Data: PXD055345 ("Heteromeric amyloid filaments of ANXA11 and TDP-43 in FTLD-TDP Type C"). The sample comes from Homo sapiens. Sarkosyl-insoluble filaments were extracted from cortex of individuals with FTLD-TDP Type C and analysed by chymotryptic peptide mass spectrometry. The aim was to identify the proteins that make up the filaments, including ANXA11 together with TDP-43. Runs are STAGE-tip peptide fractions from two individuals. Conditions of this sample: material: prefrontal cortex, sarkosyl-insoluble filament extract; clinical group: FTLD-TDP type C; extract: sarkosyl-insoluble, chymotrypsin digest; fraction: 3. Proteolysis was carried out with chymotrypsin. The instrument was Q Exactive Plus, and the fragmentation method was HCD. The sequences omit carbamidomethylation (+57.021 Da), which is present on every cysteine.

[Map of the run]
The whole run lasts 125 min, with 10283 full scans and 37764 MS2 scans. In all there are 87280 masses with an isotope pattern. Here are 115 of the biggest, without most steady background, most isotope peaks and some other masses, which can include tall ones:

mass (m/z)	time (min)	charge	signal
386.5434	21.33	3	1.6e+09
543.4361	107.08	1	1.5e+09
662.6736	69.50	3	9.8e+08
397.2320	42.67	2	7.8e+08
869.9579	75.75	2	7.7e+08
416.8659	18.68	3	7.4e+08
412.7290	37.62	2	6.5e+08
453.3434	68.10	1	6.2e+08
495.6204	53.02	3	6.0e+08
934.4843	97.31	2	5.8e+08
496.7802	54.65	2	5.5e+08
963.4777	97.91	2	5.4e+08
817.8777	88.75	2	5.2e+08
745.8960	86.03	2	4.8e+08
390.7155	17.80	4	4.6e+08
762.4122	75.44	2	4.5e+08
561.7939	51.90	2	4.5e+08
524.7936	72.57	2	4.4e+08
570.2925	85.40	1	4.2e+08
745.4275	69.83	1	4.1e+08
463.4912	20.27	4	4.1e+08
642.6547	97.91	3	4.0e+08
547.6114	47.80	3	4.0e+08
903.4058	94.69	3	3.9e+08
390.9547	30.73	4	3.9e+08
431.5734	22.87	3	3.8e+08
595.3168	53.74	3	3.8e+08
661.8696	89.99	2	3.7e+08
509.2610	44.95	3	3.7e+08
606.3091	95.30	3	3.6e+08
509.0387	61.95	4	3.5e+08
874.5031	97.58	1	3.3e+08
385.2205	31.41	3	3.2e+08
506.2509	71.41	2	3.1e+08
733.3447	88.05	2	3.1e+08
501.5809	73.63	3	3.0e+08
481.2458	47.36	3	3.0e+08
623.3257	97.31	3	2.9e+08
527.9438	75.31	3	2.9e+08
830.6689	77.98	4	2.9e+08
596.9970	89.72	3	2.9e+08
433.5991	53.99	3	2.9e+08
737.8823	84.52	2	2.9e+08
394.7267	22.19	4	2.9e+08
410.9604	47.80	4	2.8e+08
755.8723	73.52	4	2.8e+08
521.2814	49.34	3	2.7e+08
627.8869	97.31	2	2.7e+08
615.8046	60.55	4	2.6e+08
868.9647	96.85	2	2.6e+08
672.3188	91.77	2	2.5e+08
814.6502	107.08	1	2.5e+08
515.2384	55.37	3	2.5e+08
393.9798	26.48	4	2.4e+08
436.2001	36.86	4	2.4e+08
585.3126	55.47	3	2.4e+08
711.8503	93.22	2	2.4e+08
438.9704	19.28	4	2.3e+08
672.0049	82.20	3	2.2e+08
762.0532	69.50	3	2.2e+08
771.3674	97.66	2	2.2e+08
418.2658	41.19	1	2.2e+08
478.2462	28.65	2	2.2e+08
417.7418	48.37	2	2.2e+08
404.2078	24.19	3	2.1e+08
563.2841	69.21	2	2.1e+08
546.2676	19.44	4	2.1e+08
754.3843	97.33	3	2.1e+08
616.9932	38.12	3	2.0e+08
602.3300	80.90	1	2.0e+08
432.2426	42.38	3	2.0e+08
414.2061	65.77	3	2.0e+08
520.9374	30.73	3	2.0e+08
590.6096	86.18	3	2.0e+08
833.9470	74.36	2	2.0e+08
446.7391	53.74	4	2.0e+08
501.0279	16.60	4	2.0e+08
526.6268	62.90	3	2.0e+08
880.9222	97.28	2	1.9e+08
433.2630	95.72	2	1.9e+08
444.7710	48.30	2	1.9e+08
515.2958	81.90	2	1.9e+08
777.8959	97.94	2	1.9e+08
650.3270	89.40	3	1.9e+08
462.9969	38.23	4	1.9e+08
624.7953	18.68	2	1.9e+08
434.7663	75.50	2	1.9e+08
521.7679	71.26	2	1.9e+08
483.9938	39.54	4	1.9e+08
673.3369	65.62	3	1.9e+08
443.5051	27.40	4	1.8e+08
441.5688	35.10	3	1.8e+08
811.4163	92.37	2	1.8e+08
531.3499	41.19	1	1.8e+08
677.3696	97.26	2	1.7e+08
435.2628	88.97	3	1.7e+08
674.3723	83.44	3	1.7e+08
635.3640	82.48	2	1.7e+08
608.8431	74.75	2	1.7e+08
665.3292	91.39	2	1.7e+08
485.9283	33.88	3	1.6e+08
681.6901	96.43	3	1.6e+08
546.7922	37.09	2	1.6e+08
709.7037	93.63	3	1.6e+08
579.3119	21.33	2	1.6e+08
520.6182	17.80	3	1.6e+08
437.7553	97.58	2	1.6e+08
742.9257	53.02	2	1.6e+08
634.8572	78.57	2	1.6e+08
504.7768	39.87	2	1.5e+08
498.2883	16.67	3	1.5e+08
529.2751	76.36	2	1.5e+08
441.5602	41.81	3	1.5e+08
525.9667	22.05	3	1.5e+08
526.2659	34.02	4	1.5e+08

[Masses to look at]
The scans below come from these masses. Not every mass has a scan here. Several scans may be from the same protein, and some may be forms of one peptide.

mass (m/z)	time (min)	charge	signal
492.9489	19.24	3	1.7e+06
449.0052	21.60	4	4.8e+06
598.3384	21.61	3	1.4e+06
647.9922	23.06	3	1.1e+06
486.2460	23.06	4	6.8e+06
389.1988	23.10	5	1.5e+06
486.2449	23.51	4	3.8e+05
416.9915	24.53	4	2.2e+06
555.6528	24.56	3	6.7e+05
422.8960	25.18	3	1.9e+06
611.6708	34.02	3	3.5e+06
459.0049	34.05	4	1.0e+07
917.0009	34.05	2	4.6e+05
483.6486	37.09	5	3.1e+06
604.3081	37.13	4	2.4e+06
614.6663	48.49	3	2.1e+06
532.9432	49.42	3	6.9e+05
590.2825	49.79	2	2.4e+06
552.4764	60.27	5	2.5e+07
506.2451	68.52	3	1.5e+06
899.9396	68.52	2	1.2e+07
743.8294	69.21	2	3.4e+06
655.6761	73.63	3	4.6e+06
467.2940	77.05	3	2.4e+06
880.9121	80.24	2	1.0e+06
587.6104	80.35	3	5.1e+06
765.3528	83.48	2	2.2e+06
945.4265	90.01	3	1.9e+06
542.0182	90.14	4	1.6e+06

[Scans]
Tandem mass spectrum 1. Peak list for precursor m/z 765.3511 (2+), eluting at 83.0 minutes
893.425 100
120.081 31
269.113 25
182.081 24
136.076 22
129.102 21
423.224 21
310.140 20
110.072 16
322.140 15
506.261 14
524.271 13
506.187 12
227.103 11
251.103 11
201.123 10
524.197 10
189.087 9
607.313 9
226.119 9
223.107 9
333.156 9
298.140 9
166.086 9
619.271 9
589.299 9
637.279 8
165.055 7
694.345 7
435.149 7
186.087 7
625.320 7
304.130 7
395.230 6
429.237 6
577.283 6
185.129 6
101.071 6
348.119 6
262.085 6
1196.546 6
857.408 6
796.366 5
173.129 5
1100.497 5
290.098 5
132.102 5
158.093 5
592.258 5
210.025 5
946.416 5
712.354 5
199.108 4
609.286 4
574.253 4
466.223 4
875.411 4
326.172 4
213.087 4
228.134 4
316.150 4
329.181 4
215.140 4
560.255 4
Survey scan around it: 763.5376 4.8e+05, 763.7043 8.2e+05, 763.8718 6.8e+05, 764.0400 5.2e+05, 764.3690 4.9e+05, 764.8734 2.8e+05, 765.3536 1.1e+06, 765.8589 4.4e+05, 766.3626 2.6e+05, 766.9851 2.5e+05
Interpretation: LSDSYAPPDITTSY
Confidence: almost certain, 99%
Labelled peaks:
136.076 → Y immonium
173.129 → a2
182.081 → y1
201.123 → b2
251.103 → y2-H2O
269.113 → y2
290.098 → internal SDS
298.140 → b3-H2O
304.130 → internal SYA-H2O
310.140 → internal PPD
316.150 → b3
322.140 → internal SYA
326.172 → internal PDI
423.224 → internal PPDI
524.271 → internal PPDIT
609.286 → a6
619.271 → b6-H2O
625.320 → internal PPDITT
637.279 → b6
796.366 → y7
875.411 → y8-H2O
893.425 → y8
946.416 → b9
1196.546 → y11-H2O

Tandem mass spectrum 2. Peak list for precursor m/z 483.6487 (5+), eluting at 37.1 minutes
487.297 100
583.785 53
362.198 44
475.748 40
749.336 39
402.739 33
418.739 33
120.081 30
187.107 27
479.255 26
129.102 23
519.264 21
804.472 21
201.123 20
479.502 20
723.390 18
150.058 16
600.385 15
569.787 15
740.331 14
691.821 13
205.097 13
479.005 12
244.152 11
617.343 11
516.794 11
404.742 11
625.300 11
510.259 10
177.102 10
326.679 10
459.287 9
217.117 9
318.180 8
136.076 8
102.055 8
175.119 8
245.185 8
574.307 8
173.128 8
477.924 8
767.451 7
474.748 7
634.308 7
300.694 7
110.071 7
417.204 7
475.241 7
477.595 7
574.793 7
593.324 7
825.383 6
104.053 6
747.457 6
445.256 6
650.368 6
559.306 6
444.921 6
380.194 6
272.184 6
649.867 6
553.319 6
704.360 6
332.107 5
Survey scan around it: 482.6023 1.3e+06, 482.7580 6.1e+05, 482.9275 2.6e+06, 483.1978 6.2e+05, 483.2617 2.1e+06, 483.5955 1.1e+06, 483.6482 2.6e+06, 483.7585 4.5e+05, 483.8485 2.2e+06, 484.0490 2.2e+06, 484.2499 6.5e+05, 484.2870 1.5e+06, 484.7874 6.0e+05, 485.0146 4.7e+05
Interpretation: QARRVHSDSETDDIGFIPSKR
Confidence: almost certain, 99%
Labelled peaks:
102.055 → E immonium
110.071 → H immonium
120.081 → F immonium
175.119 → y1
177.102 → internal GF-CO
205.097 → internal GF
244.152 → y4^2
300.694 → y5^2
318.180 → internal IGF
332.107 → internal DSE
402.739 → y7^2
475.748 → b8^2
487.297 → y4
510.259 → b9-H2O^2
516.794 → y9^2
519.264 → b9^2
574.307 → y10^2
583.785 → b10^2
600.385 → y5
625.300 → b11-H2O^2
634.308 → b11^2
691.821 → b12^2
740.331 → b13-H2O^2
747.457 → y6
749.336 → b13^2
804.472 → y7
825.383 → b15-H2O^2

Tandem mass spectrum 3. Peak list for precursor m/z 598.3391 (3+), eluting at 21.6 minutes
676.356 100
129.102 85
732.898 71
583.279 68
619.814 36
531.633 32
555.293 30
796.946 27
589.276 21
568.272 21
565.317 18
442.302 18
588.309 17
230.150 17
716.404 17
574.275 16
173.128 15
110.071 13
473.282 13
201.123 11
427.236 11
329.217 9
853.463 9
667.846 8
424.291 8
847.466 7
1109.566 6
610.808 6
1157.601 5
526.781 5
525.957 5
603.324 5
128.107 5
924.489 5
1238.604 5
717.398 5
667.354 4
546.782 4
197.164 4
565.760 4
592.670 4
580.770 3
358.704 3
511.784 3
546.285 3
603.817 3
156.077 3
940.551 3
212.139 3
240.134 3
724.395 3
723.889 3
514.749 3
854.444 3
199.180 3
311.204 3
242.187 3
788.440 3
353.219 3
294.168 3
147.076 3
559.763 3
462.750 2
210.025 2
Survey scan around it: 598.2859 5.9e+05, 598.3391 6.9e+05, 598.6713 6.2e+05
Interpretation: VTKIIEGGAAHKDGRLQ
Confidence: almost certain, 99%
Labelled peaks:
110.071 → H immonium
147.076 → y1
173.128 → a2
201.123 → b2
212.139 → internal TK-H2O
230.150 → internal TK
242.187 → internal KI
311.204 → b3-H2O
329.217 → b3
358.704 → y6^2
424.291 → b4-H2O
427.236 → y7^2
442.302 → b4
462.750 → y8^2
473.282 → y4
526.781 → y10^2
531.633 → y15^3
546.285 → y11-H2O^2
546.782 → y11-NH3^2
555.293 → y11^2
565.317 → y16^3
588.309 → y5
592.670 → parent-NH3^3
610.808 → y12-H2O^2
619.814 → y12^2
667.354 → y13-H2O^2
667.846 → y13-NH3^2
676.356 → y13^2
716.404 → y6
723.889 → y14-H2O^2
724.395 → y14-NH3^2
732.898 → y14^2
788.440 → y15-NH3^2
796.946 → y15^2
847.466 → y16^2
853.463 → y7
924.489 → y8
940.551 → b10
1109.566 → y11

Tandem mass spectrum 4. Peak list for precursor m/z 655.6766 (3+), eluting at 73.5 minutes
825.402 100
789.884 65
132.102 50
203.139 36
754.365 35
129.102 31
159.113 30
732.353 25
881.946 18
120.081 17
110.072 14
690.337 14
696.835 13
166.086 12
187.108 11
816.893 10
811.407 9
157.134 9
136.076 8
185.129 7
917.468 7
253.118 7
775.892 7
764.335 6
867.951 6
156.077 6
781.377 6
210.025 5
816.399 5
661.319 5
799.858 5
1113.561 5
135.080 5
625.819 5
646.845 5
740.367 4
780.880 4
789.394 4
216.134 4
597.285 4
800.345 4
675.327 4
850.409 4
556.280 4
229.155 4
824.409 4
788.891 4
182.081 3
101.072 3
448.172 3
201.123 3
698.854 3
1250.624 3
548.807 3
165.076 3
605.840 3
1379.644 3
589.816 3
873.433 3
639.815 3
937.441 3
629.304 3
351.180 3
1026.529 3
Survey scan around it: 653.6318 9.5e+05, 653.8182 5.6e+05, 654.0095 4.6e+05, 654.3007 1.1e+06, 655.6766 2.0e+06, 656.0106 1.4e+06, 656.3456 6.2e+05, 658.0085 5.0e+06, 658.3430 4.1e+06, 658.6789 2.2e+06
Interpretation: SVNGVDLRNASHEQAAIAL
Confidence: almost certain, 99%
Labelled peaks:
101.072 → Q immonium
110.072 → H immonium
132.102 → y1
159.113 → a2
185.129 → y2-H2O
187.108 → b2
203.139 → y2
625.819 → b12^2
690.337 → b13^2
754.365 → b14^2
780.880 → b15-H2O^2
781.377 → b15-NH3^2
789.884 → b15^2
816.399 → b16-H2O^2
816.893 → b16-NH3^2
825.402 → b16^2
873.433 → b17-NH3^2
881.946 → b17^2
917.468 → b18^2
1026.529 → b10
1113.561 → b11
1250.624 → b12

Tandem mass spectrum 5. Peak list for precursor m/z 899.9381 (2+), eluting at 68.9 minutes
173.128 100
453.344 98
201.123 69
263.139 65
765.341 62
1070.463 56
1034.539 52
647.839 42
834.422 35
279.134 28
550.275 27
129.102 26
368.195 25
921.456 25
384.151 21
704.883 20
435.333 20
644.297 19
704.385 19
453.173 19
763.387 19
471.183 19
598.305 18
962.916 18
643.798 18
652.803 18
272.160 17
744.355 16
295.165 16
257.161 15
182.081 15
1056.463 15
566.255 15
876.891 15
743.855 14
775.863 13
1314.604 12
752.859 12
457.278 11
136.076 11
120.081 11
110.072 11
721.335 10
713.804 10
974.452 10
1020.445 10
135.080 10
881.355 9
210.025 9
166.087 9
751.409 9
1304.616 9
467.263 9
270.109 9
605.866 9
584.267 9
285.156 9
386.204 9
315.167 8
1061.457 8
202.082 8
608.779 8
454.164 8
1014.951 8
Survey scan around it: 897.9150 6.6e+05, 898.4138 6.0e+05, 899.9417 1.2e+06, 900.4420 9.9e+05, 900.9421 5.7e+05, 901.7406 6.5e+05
Interpretation: SIAGGVGNQHIPGDNSIY
Confidence: highly likely, 90%
Labelled peaks:
110.072 → H immonium
136.076 → Y immonium
173.128 → a2
182.081 → y1
201.123 → b2
270.109 → internal PGD
272.160 → b3
285.156 → internal AGGV
295.165 → y2
315.167 → internal NSI
368.195 → b5-H2O
384.151 → internal PGDN
386.204 → b5
467.263 → b6-H2O
471.183 → internal PGDNS
584.267 → internal PGDNSI
743.855 → b16-H2O^2
744.355 → b16-H2O^2+i
752.859 → b16^2
765.341 → y7
921.456 → b10
1034.539 → b11
1314.604 → y12

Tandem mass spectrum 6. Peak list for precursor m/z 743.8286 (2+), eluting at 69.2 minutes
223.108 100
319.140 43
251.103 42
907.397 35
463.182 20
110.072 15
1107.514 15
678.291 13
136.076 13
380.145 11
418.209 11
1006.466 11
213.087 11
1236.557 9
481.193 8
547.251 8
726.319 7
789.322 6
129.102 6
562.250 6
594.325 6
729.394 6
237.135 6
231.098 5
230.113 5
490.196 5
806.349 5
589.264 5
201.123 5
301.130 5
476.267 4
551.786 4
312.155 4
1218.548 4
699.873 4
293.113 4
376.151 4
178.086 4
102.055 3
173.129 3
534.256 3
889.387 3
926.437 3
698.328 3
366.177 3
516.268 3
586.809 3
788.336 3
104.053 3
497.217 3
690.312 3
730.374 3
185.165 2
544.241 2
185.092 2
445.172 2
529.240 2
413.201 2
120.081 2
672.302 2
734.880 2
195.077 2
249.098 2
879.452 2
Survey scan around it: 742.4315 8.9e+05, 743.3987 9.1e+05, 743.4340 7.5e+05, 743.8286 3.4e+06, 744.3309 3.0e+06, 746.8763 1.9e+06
Interpretation: SYETVTQMEVHY
Confidence: almost certain, 99%
Labelled peaks:
102.055 → E immonium
104.053 → M immonium
110.072 → H immonium
136.076 → Y immonium
173.129 → internal TV-CO
201.123 → internal TV
213.087 → internal ET-H2O
223.108 → a2
230.113 → internal TQ
231.098 → internal ET
237.135 → internal VH
251.103 → b2
293.113 → internal YE
301.130 → y2-H2O
319.140 → y2
366.177 → internal EVH
380.145 → b3
418.209 → y3
463.182 → b4-H2O
481.193 → b4
490.196 → internal TQME
497.217 → internal MEVH
529.240 → y4-H2O
547.251 → y4
562.250 → b5-H2O
678.291 → y5
788.336 → y6-H2O
789.322 → y6-NH3
806.349 → y6
889.387 → y7-H2O
907.397 → y7
1006.466 → y8
1107.514 → y9
1218.548 → y10-H2O
1236.557 → y10

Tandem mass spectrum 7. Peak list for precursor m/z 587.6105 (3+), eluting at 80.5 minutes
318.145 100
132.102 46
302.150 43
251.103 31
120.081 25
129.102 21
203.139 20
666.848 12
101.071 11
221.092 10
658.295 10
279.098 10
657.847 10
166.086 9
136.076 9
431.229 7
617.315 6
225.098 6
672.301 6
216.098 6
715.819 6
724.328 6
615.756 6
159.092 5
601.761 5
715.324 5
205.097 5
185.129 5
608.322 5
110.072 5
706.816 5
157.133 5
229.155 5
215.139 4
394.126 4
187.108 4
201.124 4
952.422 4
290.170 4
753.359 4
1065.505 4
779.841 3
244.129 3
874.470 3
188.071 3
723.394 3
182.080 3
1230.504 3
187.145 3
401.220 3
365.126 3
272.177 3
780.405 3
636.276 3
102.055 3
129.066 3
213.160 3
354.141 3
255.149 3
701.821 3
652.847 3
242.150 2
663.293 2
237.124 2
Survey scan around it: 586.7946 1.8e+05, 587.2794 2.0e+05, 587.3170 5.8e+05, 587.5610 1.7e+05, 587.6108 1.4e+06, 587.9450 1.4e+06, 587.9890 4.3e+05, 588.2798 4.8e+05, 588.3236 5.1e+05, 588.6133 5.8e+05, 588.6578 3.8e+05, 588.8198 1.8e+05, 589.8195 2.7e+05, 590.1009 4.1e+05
Interpretation: DYDKTKDCGFLSQAL
Confidence: almost certain, 99%
Labelled peaks:
101.071 → Q immonium
120.081 → F immonium
132.102 → y1
136.076 → Y immonium
185.129 → y2-H2O
203.139 → y2
251.103 → a2
279.098 → b2
365.126 → internal CGF
394.126 → b3
615.756 → b10^2
663.293 → b11-H2O^2
672.301 → b11^2
706.816 → b12-H2O^2
715.819 → b12^2
779.841 → b13^2
1230.504 → b10

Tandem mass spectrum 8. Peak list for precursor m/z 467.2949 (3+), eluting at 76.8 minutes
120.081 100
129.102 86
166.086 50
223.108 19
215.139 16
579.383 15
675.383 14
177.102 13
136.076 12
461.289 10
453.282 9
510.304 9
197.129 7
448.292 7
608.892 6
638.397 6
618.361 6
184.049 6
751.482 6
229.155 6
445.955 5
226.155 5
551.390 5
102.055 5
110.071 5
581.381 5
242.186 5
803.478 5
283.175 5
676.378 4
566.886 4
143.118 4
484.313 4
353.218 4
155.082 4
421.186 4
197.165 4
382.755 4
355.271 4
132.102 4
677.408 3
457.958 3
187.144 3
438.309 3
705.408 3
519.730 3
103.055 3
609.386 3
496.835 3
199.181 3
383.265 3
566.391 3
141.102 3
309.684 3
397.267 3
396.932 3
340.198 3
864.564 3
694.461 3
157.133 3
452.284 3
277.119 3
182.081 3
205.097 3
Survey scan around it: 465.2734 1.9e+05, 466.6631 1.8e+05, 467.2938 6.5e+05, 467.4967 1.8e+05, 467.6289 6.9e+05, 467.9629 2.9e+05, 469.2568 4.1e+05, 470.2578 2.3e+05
Interpretation: EIKLIKGPKGLGF
Confidence: almost certain, 99%
Labelled peaks:
102.055 → a1
120.081 → F immonium
155.082 → internal GP
166.086 → y1
205.097 → y2-H2O
215.139 → a2
223.108 → y2
226.155 → internal PK
242.186 → internal IK
283.175 → internal KGP
309.684 → y6^2
340.198 → internal GPKG
353.218 → b3-H2O
355.271 → internal IKL
382.755 → b7-H2O^2
453.282 → internal PKGLG
461.289 → parent-H2O^3
484.313 → b4
608.892 → b12-H2O^2
609.386 → b12-NH3^2
618.361 → y6
675.383 → y7
803.478 → y8

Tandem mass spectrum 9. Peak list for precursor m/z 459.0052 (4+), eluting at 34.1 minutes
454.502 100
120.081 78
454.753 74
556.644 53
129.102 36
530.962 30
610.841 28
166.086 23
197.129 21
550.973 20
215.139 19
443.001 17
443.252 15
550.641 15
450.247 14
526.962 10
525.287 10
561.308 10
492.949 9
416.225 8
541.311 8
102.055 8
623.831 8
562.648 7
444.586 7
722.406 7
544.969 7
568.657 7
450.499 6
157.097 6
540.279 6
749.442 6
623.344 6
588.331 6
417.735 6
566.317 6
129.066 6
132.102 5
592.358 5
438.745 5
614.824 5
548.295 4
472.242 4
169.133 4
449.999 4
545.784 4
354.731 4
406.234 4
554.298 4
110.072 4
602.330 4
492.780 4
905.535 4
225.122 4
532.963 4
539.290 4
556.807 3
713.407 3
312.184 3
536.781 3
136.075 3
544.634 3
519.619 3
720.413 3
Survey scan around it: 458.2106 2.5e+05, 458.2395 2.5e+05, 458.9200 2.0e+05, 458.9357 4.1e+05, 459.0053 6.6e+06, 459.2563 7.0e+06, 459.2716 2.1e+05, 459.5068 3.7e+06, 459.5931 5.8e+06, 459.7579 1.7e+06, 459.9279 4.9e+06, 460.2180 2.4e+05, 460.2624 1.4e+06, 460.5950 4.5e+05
Interpretation: EINKRITEEQARKAF
Confidence: almost certain, 99%
Labelled peaks:
102.055 → a1
120.081 → F immonium
166.086 → y1
215.139 → a2
225.122 → b2-H2O
312.184 → b5-H2O^2
416.225 → y7-H2O^2
450.247 → y11^3
454.502 → parent-H2O^4
454.753 → parent-NH3^4
492.780 → b8^2
492.949 → y12^3
530.962 → y13^3
532.963 → b13^3
540.279 → y9^2
548.295 → b9-H2O^2
556.644 → b14^3
568.657 → y14^3
592.358 → y5
720.413 → y6

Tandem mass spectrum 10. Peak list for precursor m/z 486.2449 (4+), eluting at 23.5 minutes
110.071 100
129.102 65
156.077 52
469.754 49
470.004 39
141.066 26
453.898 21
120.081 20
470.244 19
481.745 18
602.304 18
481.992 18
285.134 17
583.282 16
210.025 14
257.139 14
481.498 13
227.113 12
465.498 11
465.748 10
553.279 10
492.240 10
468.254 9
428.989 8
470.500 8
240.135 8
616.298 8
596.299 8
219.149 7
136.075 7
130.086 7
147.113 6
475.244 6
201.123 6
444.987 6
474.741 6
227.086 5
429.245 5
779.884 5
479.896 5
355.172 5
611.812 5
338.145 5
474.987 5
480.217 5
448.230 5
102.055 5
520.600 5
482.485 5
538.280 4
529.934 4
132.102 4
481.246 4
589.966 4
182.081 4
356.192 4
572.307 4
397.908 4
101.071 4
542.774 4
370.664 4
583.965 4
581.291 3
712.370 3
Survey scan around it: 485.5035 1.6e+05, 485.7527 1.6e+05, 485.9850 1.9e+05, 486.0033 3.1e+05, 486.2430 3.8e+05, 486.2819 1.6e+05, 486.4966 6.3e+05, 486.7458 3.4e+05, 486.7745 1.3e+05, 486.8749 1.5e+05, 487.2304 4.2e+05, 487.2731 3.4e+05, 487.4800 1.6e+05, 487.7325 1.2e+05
Interpretation: HFVSSREKMEKDIQAH
Confidence: almost certain, 99%
Labelled peaks:
101.071 → Q immonium
102.055 → E immonium
110.071 → H immonium
120.081 → F immonium
156.077 → y1
227.113 → y2
257.139 → a2
285.134 → b2
338.145 → y3-NH3
355.172 → y3
356.192 → y6^2
453.898 → b11^3
468.254 → y4
481.745 → parent-H2O^4
481.992 → parent-NH3^4
492.240 → b12^3
529.934 → b13^3
542.774 → b9-H2O^2
553.279 → y14^3
583.282 → y5
596.299 → b15^3
602.304 → y15^3
616.298 → b10^2
779.884 → y13^2

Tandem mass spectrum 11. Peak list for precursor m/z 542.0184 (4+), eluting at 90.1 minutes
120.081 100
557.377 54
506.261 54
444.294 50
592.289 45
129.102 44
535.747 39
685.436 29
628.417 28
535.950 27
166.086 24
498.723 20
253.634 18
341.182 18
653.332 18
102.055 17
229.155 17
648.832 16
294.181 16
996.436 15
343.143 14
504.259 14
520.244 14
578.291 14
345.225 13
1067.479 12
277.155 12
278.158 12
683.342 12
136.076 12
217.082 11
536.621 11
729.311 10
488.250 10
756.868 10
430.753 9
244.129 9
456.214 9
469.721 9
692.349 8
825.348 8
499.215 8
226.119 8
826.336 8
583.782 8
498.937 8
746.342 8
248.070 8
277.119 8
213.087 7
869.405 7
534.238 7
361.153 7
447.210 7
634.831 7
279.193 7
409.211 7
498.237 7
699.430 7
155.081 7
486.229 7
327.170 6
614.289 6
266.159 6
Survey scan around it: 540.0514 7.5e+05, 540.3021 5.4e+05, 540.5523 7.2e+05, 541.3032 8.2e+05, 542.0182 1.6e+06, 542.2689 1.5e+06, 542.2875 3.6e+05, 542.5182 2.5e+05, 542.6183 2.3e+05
Interpretation: GPTKDRANDDLLSEFPDKF
Confidence: almost certain, 99%
Labelled peaks:
102.055 → E immonium
120.081 → F immonium
155.081 → b2
166.086 → y1
213.087 → internal PD
217.082 → internal SE
244.129 → internal KD
253.634 → y4^2
277.119 → internal EF
277.155 → y2-NH3
294.181 → y2
327.170 → y5^2
341.182 → internal PDK
409.211 → y3
469.721 → b9-NH3^2
488.250 → y4-H2O
506.261 → y4
535.747 → b10^2
583.782 → b11-NH3^2
592.289 → b11^2
648.832 → b12^2
653.332 → y5
683.342 → b13-H2O^2
692.349 → b13^2
756.868 → b14^2
869.405 → y7

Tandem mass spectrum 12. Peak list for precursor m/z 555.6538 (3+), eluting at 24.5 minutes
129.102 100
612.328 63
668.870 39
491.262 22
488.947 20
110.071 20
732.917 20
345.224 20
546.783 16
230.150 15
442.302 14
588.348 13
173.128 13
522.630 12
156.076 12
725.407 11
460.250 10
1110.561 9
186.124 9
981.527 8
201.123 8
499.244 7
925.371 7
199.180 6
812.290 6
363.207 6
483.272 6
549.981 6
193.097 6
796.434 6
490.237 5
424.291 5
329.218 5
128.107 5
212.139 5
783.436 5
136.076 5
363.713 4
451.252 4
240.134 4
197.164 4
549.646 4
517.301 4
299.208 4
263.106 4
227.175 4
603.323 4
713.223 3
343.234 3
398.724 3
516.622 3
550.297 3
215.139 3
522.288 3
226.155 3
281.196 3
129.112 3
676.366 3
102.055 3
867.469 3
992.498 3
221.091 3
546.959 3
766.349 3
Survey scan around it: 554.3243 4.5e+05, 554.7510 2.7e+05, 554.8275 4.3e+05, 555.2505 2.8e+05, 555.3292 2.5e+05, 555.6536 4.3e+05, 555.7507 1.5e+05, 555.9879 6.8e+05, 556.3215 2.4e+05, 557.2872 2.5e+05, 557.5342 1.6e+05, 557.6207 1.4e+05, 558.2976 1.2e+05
Against scan 3, the neutral mass is about 128.06 Da lighter. The peaks in common include scan 3's b2, b3 and b4. Shifted by that mass, divided by the ion's charge: that scan's y4 to 345.224 (y3 here), y5 to 460.250 (y4 here), y6 to 588.348 (y5 here), y7 to 725.407 (y6 here), y7^2 to 363.207 (y6^2 here).
Interpretation: VTKIIEGGAAHKDGRL
Confidence: almost certain, 99%
Labelled peaks:
102.055 → E immonium
110.071 → H immonium
129.112 → R immonium
173.128 → a2
199.180 → internal II-CO
201.123 → b2
212.139 → internal TK-H2O
227.175 → internal II
230.150 → internal TK
329.218 → b3
343.234 → internal TKI
345.224 → y3
363.207 → y6^2
398.724 → y7^2
424.291 → b4-H2O
442.302 → b4
460.250 → y4
488.947 → y14^3
491.262 → y10^2
522.630 → y15^3
546.783 → y11-H2O^2
549.646 → parent-H2O^3
549.981 → parent-NH3^3
588.348 → y5
603.323 → y12-H2O^2
612.328 → y12^2
668.870 → y13^2
725.407 → y6
732.917 → y14^2
783.436 → y15^2
796.434 → y7
867.469 → y8
981.527 → y10
1110.561 → y11

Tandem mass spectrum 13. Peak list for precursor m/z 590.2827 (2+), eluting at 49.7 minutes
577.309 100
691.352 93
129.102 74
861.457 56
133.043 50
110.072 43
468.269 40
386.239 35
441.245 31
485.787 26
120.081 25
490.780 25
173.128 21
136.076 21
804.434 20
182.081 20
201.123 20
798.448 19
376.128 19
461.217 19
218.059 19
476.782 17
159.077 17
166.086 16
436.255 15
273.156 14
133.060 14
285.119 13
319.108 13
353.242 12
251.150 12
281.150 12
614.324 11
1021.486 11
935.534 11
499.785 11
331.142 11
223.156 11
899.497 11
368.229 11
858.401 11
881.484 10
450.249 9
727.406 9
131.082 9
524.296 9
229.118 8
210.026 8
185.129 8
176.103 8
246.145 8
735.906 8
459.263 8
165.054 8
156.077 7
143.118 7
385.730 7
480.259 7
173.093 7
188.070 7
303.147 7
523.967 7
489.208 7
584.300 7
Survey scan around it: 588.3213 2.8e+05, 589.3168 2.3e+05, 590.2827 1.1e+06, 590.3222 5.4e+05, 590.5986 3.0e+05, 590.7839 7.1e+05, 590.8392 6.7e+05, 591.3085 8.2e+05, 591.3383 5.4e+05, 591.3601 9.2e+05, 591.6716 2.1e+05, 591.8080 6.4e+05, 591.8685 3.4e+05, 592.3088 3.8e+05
Interpretation: TGCGINPARSF
Confidence: almost certain, 99%
Labelled peaks:
120.081 → F immonium
131.082 → a2
133.043 → C(cam) immonium
159.077 → b2
166.086 → y1
319.108 → b3
331.142 → internal CGI
376.128 → b4
461.217 → a5
480.259 → y4
489.208 → b5
577.309 → y5
691.352 → y6
804.434 → y7
861.457 → y8
1021.486 → y9

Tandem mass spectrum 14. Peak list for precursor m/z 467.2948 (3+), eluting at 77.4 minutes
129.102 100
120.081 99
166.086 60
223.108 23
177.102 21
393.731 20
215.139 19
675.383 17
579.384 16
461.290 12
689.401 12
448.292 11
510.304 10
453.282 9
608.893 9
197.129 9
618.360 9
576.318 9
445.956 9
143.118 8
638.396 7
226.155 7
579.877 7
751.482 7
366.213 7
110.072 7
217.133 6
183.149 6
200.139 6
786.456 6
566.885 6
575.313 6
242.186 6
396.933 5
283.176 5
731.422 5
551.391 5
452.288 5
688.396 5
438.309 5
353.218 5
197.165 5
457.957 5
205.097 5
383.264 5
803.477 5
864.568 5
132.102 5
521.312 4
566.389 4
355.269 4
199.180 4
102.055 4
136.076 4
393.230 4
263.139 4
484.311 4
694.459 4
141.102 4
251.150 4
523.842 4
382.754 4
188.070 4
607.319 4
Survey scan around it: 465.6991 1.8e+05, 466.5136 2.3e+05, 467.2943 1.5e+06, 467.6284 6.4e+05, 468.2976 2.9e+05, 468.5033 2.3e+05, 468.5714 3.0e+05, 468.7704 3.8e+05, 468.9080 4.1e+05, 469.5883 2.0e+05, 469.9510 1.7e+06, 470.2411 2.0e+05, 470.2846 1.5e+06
The same precursor as scan 8. Recurring here: scan 8's b4, y1, y2, y6, y7 and y8.
Interpretation: EIKLIKGPKGLGF
Confidence: almost certain, 99%
Labelled peaks:
102.055 → a1
120.081 → F immonium
166.086 → y1
205.097 → y2-H2O
215.139 → a2
223.108 → y2
226.155 → internal PK
242.186 → internal IK
283.176 → internal KGP
353.218 → b3-H2O
355.269 → internal IKL
382.754 → b7-H2O^2
393.731 → y8-NH3^2
453.282 → internal PKGLG
461.290 → parent-H2O^3
484.311 → b4
521.312 → y5
523.842 → b10-H2O^2
608.893 → b12-H2O^2
618.360 → y6
675.383 → y7
786.456 → y8-NH3
803.477 → y8

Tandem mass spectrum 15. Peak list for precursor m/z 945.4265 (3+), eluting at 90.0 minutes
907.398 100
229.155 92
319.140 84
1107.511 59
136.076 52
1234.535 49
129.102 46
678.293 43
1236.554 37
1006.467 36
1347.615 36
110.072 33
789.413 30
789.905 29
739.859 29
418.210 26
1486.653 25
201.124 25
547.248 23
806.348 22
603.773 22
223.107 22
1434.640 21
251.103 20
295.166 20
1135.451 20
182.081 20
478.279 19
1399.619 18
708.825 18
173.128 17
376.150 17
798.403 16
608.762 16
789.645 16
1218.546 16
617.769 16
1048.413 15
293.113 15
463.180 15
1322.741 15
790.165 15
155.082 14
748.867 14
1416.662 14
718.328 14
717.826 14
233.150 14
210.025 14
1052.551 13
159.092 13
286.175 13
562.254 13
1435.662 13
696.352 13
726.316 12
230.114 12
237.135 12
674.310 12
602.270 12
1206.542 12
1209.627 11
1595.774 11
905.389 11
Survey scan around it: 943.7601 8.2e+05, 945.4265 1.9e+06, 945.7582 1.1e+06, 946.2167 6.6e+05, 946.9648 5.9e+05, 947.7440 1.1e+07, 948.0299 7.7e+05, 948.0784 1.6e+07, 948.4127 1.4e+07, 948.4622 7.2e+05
Interpretation: GSSSGSQGREDSVLSYETVTQMEVHY selected as M+1
Confidence: almost certain, 99%
Labelled peaks:
110.072 → H immonium
136.076 → Y immonium
173.128 → internal LS-CO
182.081 → y1
201.124 → internal LS
223.107 → internal SY-CO
230.114 → internal TQ
237.135 → internal VH
251.103 → internal SY
293.113 → internal YE
319.140 → y2
376.150 → b5
418.210 → y3
463.180 → b6
547.248 → y4
608.762 → b13-H2O^2
617.769 → b13^2
674.310 → b14^2
678.293 → y5
708.825 → b15-H2O^2
717.826 → b15^2
718.328 → b15^2+i
806.348 → y6
905.389 → b18-H2O^2
907.398 → y7
1006.467 → y8
1107.511 → y9
1135.451 → b12
1206.542 → a13
1218.546 → y10-H2O
1234.535 → b13
1236.554 → y10
1347.615 → b14
1399.619 → y11
1434.640 → b15
1486.653 → y12

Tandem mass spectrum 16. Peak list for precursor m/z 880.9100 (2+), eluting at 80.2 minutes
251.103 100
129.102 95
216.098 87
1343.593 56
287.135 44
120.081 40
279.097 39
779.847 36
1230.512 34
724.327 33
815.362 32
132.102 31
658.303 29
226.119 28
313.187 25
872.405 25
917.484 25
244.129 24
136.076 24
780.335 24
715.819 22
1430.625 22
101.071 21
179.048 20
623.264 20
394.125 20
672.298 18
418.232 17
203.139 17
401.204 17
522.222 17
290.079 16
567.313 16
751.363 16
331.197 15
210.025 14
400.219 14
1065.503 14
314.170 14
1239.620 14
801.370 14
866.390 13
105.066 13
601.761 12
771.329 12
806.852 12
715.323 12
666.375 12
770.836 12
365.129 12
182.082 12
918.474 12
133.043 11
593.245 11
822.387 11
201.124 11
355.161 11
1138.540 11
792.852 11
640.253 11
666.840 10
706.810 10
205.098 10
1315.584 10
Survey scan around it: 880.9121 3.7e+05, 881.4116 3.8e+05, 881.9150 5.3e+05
The same neutral mass as scan 7, in a different charge state and at about the same time. Recurring here: scan 7's b2, b3, b10, b11^2, b12^2, b13^2, y1 and y2.
Interpretation: DYDKTKDCGFLSQAL
Confidence: almost certain, 99%
Labelled peaks:
101.071 → Q immonium
120.081 → F immonium
132.102 → y1
133.043 → C(cam) immonium
136.076 → Y immonium
201.124 → internal LS
203.139 → y2
205.098 → internal GF
216.098 → internal SQ
244.129 → internal DK
251.103 → a2
279.097 → b2
287.135 → internal SQA
313.187 → y3-H2O
314.170 → y3-NH3
331.197 → y3
365.129 → internal CGF
394.125 → b3
400.219 → y4-H2O
401.204 → y4-NH3
418.232 → y4
522.222 → b4
623.264 → b5
672.298 → b11^2
706.810 → b12-H2O^2
715.819 → b12^2
751.363 → b6
770.836 → b13-H2O^2
771.329 → b13-NH3^2
779.847 → b13^2
806.852 → b14-NH3^2
815.362 → b14^2
866.390 → b7
872.405 → parent-NH3^2
1230.512 → b10
1239.620 → y11
1343.593 → b11
1430.625 → b12

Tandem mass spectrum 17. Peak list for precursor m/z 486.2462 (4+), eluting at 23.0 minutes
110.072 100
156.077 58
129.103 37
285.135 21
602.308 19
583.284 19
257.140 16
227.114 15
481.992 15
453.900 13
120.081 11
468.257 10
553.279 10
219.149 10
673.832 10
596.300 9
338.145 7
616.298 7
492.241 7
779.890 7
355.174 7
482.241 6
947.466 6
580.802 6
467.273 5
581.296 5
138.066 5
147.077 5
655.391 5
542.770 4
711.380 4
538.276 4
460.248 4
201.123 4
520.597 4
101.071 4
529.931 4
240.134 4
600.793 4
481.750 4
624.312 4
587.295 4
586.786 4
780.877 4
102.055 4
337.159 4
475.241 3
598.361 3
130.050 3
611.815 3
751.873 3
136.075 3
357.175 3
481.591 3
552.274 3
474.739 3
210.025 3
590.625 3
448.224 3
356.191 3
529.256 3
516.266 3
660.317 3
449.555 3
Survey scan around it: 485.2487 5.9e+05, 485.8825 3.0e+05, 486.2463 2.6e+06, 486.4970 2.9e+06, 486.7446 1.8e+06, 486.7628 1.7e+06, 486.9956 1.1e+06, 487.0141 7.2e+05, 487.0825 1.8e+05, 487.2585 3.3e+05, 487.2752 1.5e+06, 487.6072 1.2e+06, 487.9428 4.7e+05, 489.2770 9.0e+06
Same precursor as scan 10. Shared peaks include scan 10's y2, y3, y4, y5, y6^2, y13^2, y14^3 and y15^3.
Interpretation: HFVSSREKMEKDIQAH
Confidence: almost certain, 99%
Labelled peaks:
101.071 → Q immonium
102.055 → E immonium
110.072 → H immonium
120.081 → F immonium
138.066 → y1-H2O
156.077 → y1
227.114 → y2
257.140 → a2
285.135 → b2
337.159 → y3-H2O
338.145 → y3-NH3
355.174 → y3
356.191 → y6^2
357.175 → internal DIQ
453.900 → b11^3
468.257 → y4
481.750 → parent-H2O^4
481.992 → parent-NH3^4
482.241 → parent-NH3^4+i
492.241 → b12^3
529.931 → b13^3
542.770 → b9-H2O^2
553.279 → y14^3
583.284 → y5
596.300 → b15^3
602.308 → y15^3
616.298 → b10^2
711.380 → y6
779.890 → y13^2

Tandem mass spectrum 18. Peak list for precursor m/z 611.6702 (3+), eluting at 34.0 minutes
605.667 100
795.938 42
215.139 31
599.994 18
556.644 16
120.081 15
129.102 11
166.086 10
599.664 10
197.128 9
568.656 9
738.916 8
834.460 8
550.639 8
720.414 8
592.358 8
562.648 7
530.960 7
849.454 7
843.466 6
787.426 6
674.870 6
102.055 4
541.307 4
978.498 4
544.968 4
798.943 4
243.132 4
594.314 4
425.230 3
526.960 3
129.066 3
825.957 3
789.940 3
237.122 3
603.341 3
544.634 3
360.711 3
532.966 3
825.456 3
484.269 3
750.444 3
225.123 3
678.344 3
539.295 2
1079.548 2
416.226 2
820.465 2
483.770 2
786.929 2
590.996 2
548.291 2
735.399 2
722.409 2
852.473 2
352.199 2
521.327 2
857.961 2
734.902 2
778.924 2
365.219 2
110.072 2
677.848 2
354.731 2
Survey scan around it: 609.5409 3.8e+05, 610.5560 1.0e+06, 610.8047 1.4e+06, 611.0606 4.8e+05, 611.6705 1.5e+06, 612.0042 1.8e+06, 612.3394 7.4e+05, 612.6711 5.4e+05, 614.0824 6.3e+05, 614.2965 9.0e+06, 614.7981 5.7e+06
The same neutral mass as scan 9, in a different charge state and at about the same time. The peaks in common include scan 9's y1, y5, y6, y13^3 and y14^3.
Interpretation: EINKRITEEQARKAF
Confidence: almost certain, 99%
Labelled peaks:
102.055 → a1
120.081 → F immonium
166.086 → y1
215.139 → a2
225.123 → b2-H2O
237.122 → y2
243.132 → b2
352.199 → y6-NH3^2
360.711 → y6^2
365.219 → y3
416.226 → y7-H2O^2
425.230 → y7^2
483.770 → b8-H2O^2
484.269 → b8-NH3^2
530.960 → y13^3
548.291 → b9-H2O^2
568.656 → y14^3
592.358 → y5
605.667 → parent-H2O^3
674.870 → y11^2
720.414 → y6
734.902 → b12^2
735.399 → b12^2+i
738.916 → y12^2
786.929 → y13-H2O^2
787.426 → y13-NH3^2
789.940 → b13-H2O^2
795.938 → y13^2
798.943 → b13^2
825.456 → b14-H2O^2
825.957 → b14-NH3^2
834.460 → b14^2
843.466 → y14-H2O^2
849.454 → y7
852.473 → y14^2
978.498 → y8
1079.548 → y9

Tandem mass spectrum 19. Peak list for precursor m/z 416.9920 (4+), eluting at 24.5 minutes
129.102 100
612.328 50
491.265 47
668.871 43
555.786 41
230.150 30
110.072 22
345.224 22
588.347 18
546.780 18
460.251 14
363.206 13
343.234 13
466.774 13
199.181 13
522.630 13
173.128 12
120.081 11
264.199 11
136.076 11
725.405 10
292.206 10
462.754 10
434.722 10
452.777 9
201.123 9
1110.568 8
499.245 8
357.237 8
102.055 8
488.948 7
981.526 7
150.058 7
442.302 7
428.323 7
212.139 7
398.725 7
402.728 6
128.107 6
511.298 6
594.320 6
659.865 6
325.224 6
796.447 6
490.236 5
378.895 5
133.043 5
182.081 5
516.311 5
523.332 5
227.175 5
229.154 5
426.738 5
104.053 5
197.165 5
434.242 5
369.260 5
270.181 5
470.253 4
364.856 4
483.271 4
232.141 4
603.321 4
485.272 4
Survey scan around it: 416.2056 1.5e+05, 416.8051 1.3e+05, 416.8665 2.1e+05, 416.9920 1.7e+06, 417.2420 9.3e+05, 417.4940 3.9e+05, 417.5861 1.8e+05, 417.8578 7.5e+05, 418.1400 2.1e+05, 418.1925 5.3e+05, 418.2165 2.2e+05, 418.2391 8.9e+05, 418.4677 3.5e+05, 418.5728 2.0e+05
The same neutral mass as scan 12, at another charge and at about the same time. Recurring here: scan 12's y7^2, y10, y10^2, y11, y12^2, y13^2, y14^3 and y15^3.
Interpretation: VTKIIEGGAAHKDGRL
Confidence: almost certain, 99%
Labelled peaks:
102.055 → E immonium
110.072 → H immonium
173.128 → a2
199.181 → internal II-CO
201.123 → b2
212.139 → internal TK-H2O
227.175 → internal II
230.150 → internal TK
325.224 → internal TKI-H2O
343.234 → internal TKI
345.224 → y3
363.206 → y6^2
398.725 → y7^2
434.242 → y8^2
442.302 → b4
460.251 → y4
462.754 → y9^2
488.948 → y14^3
491.265 → y10^2
522.630 → y15^3
546.780 → y11-H2O^2
555.786 → y11^2
588.347 → y5
603.321 → y12-H2O^2
612.328 → y12^2
659.865 → y13-H2O^2
668.871 → y13^2
725.405 → y6
796.447 → y7
981.526 → y10
1110.568 → y11

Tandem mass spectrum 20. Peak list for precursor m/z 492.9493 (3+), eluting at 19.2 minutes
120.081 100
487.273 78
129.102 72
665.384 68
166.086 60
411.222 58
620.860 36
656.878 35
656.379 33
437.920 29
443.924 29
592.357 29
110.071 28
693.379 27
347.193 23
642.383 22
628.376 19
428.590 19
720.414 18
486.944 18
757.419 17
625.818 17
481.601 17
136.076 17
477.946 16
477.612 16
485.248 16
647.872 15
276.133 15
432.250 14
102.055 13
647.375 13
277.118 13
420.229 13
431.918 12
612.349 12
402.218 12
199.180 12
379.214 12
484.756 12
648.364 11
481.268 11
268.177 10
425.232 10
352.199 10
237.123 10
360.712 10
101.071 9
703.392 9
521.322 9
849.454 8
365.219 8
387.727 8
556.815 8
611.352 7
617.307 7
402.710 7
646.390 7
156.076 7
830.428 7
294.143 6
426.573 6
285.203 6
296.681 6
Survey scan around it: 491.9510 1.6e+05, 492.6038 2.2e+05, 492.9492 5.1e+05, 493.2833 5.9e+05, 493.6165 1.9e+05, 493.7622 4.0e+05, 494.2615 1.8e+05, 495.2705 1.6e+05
Against scan 18, the neutral mass is about 356.16 Da lighter. Shared peaks include that scan's y1, y2, y3, y5, y6, y6^2, y7 and y7^2. Shifted by that mass, divided by the ion's charge: scan 18's b12^2 to 556.815 (b9^2 here), b13^2 to 620.860 (b10^2 here), b14^2 to 656.379 (b11^2 here).
Interpretation: KRITEEQARKAF
Confidence: almost certain, 99%
Labelled peaks:
101.071 → Q immonium
102.055 → E immonium
120.081 → F immonium
166.086 → y1
237.123 → y2
268.177 → b2-NH3
285.203 → b2
296.681 → y5^2
352.199 → y6-NH3^2
360.712 → y6^2
365.219 → y3
379.214 → b6^2
425.232 → y7^2
485.248 → internal EQAR
486.944 → parent-H2O^3
487.273 → parent-NH3^3
521.322 → y4
556.815 → b9^2
592.357 → y5
611.352 → b5-NH3
612.349 → b10-NH3^2
620.860 → b10^2
628.376 → b5
647.375 → b11-H2O^2
647.872 → b11-NH3^2
656.379 → b11^2
656.878 → b11^2+i
703.392 → y6-NH3
720.414 → y6
757.419 → b6
849.454 → y7

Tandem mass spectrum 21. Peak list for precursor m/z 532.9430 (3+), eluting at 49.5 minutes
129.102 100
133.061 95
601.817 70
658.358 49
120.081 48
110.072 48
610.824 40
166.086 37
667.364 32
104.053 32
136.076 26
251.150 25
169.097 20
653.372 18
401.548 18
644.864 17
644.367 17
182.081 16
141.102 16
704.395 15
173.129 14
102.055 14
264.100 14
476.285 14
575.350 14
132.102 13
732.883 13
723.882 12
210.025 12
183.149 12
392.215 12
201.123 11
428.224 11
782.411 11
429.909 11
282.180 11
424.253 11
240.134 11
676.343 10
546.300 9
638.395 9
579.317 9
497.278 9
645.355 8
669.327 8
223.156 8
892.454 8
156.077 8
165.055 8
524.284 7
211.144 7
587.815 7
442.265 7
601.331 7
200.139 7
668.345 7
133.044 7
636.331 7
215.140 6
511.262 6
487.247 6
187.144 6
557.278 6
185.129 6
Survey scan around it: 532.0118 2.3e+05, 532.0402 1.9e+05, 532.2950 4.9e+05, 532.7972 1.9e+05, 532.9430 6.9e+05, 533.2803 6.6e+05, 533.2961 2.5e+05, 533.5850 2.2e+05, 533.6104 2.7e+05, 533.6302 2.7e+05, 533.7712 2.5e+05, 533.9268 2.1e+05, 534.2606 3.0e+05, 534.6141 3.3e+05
Interpretation: EAKIHDLREQLMN
Confidence: highly likely, 90%
Labelled peaks:
102.055 → a1
104.053 → M immonium
110.072 → H immonium
133.061 → y1
264.100 → y2
424.253 → b4-H2O
442.265 → b4
579.317 → b5
601.817 → b10-H2O^2
610.824 → b10^2
658.358 → b11-H2O^2
667.364 → b11^2
676.343 → b6-H2O
723.882 → b12-H2O^2
732.883 → b12^2

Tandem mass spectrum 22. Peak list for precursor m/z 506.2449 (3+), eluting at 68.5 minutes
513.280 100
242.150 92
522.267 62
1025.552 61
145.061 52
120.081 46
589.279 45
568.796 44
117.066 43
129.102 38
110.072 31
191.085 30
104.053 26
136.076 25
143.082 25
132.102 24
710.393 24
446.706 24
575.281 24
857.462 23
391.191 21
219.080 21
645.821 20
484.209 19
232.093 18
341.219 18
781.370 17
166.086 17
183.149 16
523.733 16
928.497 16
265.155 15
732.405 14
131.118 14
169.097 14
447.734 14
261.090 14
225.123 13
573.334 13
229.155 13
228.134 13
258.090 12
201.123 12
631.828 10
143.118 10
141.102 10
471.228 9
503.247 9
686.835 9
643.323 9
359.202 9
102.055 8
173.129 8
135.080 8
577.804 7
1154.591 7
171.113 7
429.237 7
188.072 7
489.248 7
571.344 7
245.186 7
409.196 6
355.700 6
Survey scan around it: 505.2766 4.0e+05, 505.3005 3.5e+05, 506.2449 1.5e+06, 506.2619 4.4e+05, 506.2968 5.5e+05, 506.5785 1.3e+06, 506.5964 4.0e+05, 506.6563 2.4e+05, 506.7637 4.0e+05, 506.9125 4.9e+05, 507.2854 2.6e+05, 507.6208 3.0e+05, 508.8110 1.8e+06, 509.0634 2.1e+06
Interpretation: SGSMEPAFHRGDLL
Confidence: almost certain, 99%
Labelled peaks:
102.055 → E immonium
104.053 → M immonium
110.072 → H immonium
117.066 → a2
120.081 → F immonium
132.102 → y1
141.102 → internal PA-CO
145.061 → b2
169.097 → internal PA
191.085 → internal SM-CO
219.080 → internal SM
232.093 → b3
245.186 → y2
261.090 → internal ME
355.700 → y6^2
429.237 → y7^2
513.280 → y9^2
568.796 → y10-H2O^2
573.334 → y5
577.804 → y10^2
643.323 → y11^2
686.835 → y12^2
710.393 → y6
857.462 → y7
928.497 → y8
1025.552 → y9
1154.591 → y10

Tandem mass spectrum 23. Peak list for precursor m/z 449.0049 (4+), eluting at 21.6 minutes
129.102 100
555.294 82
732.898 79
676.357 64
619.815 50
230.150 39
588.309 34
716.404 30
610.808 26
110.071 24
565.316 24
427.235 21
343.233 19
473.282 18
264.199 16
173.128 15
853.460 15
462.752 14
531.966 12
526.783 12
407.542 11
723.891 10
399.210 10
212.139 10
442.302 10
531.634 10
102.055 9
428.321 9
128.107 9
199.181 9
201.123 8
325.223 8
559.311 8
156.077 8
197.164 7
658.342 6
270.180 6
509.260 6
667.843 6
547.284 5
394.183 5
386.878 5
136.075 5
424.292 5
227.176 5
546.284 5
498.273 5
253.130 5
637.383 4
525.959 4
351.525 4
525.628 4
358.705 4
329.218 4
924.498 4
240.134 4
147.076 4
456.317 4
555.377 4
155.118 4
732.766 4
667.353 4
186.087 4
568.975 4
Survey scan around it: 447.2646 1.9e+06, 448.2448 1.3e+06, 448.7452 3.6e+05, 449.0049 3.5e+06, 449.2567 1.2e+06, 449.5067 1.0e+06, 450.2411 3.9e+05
The same neutral mass as scan 3, in a different charge state and at about the same time. Shared peaks include scan 3's y8^2, y10^2, y11^2, y12^2, y13^2, y14^2, y15^3 and y16^3.
Interpretation: VTKIIEGGAAHKDGRLQ
Confidence: almost certain, 99%
Labelled peaks:
102.055 → E immonium
110.071 → H immonium
147.076 → y1
173.128 → a2
186.087 → internal GGA
199.181 → internal II-CO
201.123 → b2
212.139 → internal TK-H2O
227.176 → internal II
230.150 → internal TK
325.223 → internal TKI-H2O
329.218 → b3
343.233 → internal TKI
351.525 → y10^3
358.705 → y6^2
424.292 → b4-H2O
427.235 → y7^2
442.302 → b4
456.317 → internal TKII
462.752 → y8^2
473.282 → y4
498.273 → y9^2
526.783 → y10^2
531.634 → y15^3
531.966 → y15^3+i
546.284 → y11-H2O^2
555.294 → y11^2
565.316 → y16^3
588.309 → y5
610.808 → y12-H2O^2
619.815 → y12^2
667.353 → y13-H2O^2
667.843 → y13-NH3^2
676.357 → y13^2
716.404 → y6
723.891 → y14-H2O^2
732.898 → y14^2
853.460 → y7
924.498 → y8

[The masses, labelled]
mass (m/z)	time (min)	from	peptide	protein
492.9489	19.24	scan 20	KRITEEQARKAF	DLG4
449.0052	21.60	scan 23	VTKIIEGGAAHKDGRLQ	DLG4
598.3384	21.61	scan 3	VTKIIEGGAAHKDGRLQ	DLG4
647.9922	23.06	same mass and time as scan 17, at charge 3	HFVSSREKMEKDIQAH	DLG4
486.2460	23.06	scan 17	HFVSSREKMEKDIQAH	DLG4
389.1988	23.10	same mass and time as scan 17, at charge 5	HFVSSREKMEKDIQAH	DLG4
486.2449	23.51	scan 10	HFVSSREKMEKDIQAH	DLG4
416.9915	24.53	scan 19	VTKIIEGGAAHKDGRL	DLG4
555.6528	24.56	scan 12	VTKIIEGGAAHKDGRL	DLG4
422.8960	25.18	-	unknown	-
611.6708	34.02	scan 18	EINKRITEEQARKAF	DLG4
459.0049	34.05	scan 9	EINKRITEEQARKAF	DLG4
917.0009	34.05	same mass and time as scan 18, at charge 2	EINKRITEEQARKAF	DLG4
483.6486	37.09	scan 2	QARRVHSDSETDDIGFIPSKR	DLG4
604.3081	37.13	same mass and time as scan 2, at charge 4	QARRVHSDSETDDIGFIPSKR	DLG4
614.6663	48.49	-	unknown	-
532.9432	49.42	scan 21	EAKIHDLREQLMN	DLG4
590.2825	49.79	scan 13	TGCGINPARSF	AQP1
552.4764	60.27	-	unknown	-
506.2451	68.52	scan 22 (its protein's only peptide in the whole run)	SGSMEPAFHRGDLL	SEC11A (or a close relative) (rests on one peptide)
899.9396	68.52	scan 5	SIAGGVGNQHIPGDNSIY	DLG4 (or a close relative)
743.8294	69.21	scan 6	SYETVTQMEVHY	DLG4
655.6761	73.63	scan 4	SVNGVDLRNASHEQAAIAL	DLG4
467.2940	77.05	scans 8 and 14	EIKLIKGPKGLGF	DLG4 (or a close relative)
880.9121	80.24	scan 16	DYDKTKDCGFLSQAL	DLG4
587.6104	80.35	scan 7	DYDKTKDCGFLSQAL	DLG4
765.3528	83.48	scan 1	LSDSYAPPDITTSY	DLG4
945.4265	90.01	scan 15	GSSSGSQGREDSVLSYETVTQMEVHY selected as M+1	DLG4
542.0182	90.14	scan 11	GPTKDRANDDLLSEFPDKF	DLG4

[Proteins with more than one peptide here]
- Scans 1, 2, 3, 4, 5, 6, 7, 8, 9, 10, 11, 12, 14, 15, 16, 17, 18, 19, 20, 21 and 23: 15 peptides of Disks large homolog 4 (DLG4, P78352). These scans cover residues 160-207, 251-264, 361-379, 401-413, 438-452, 472-492, 508-533, 541-559, 581-596 and 660-674 of its 724 residues. 2 of the peptides could also come from a close relative.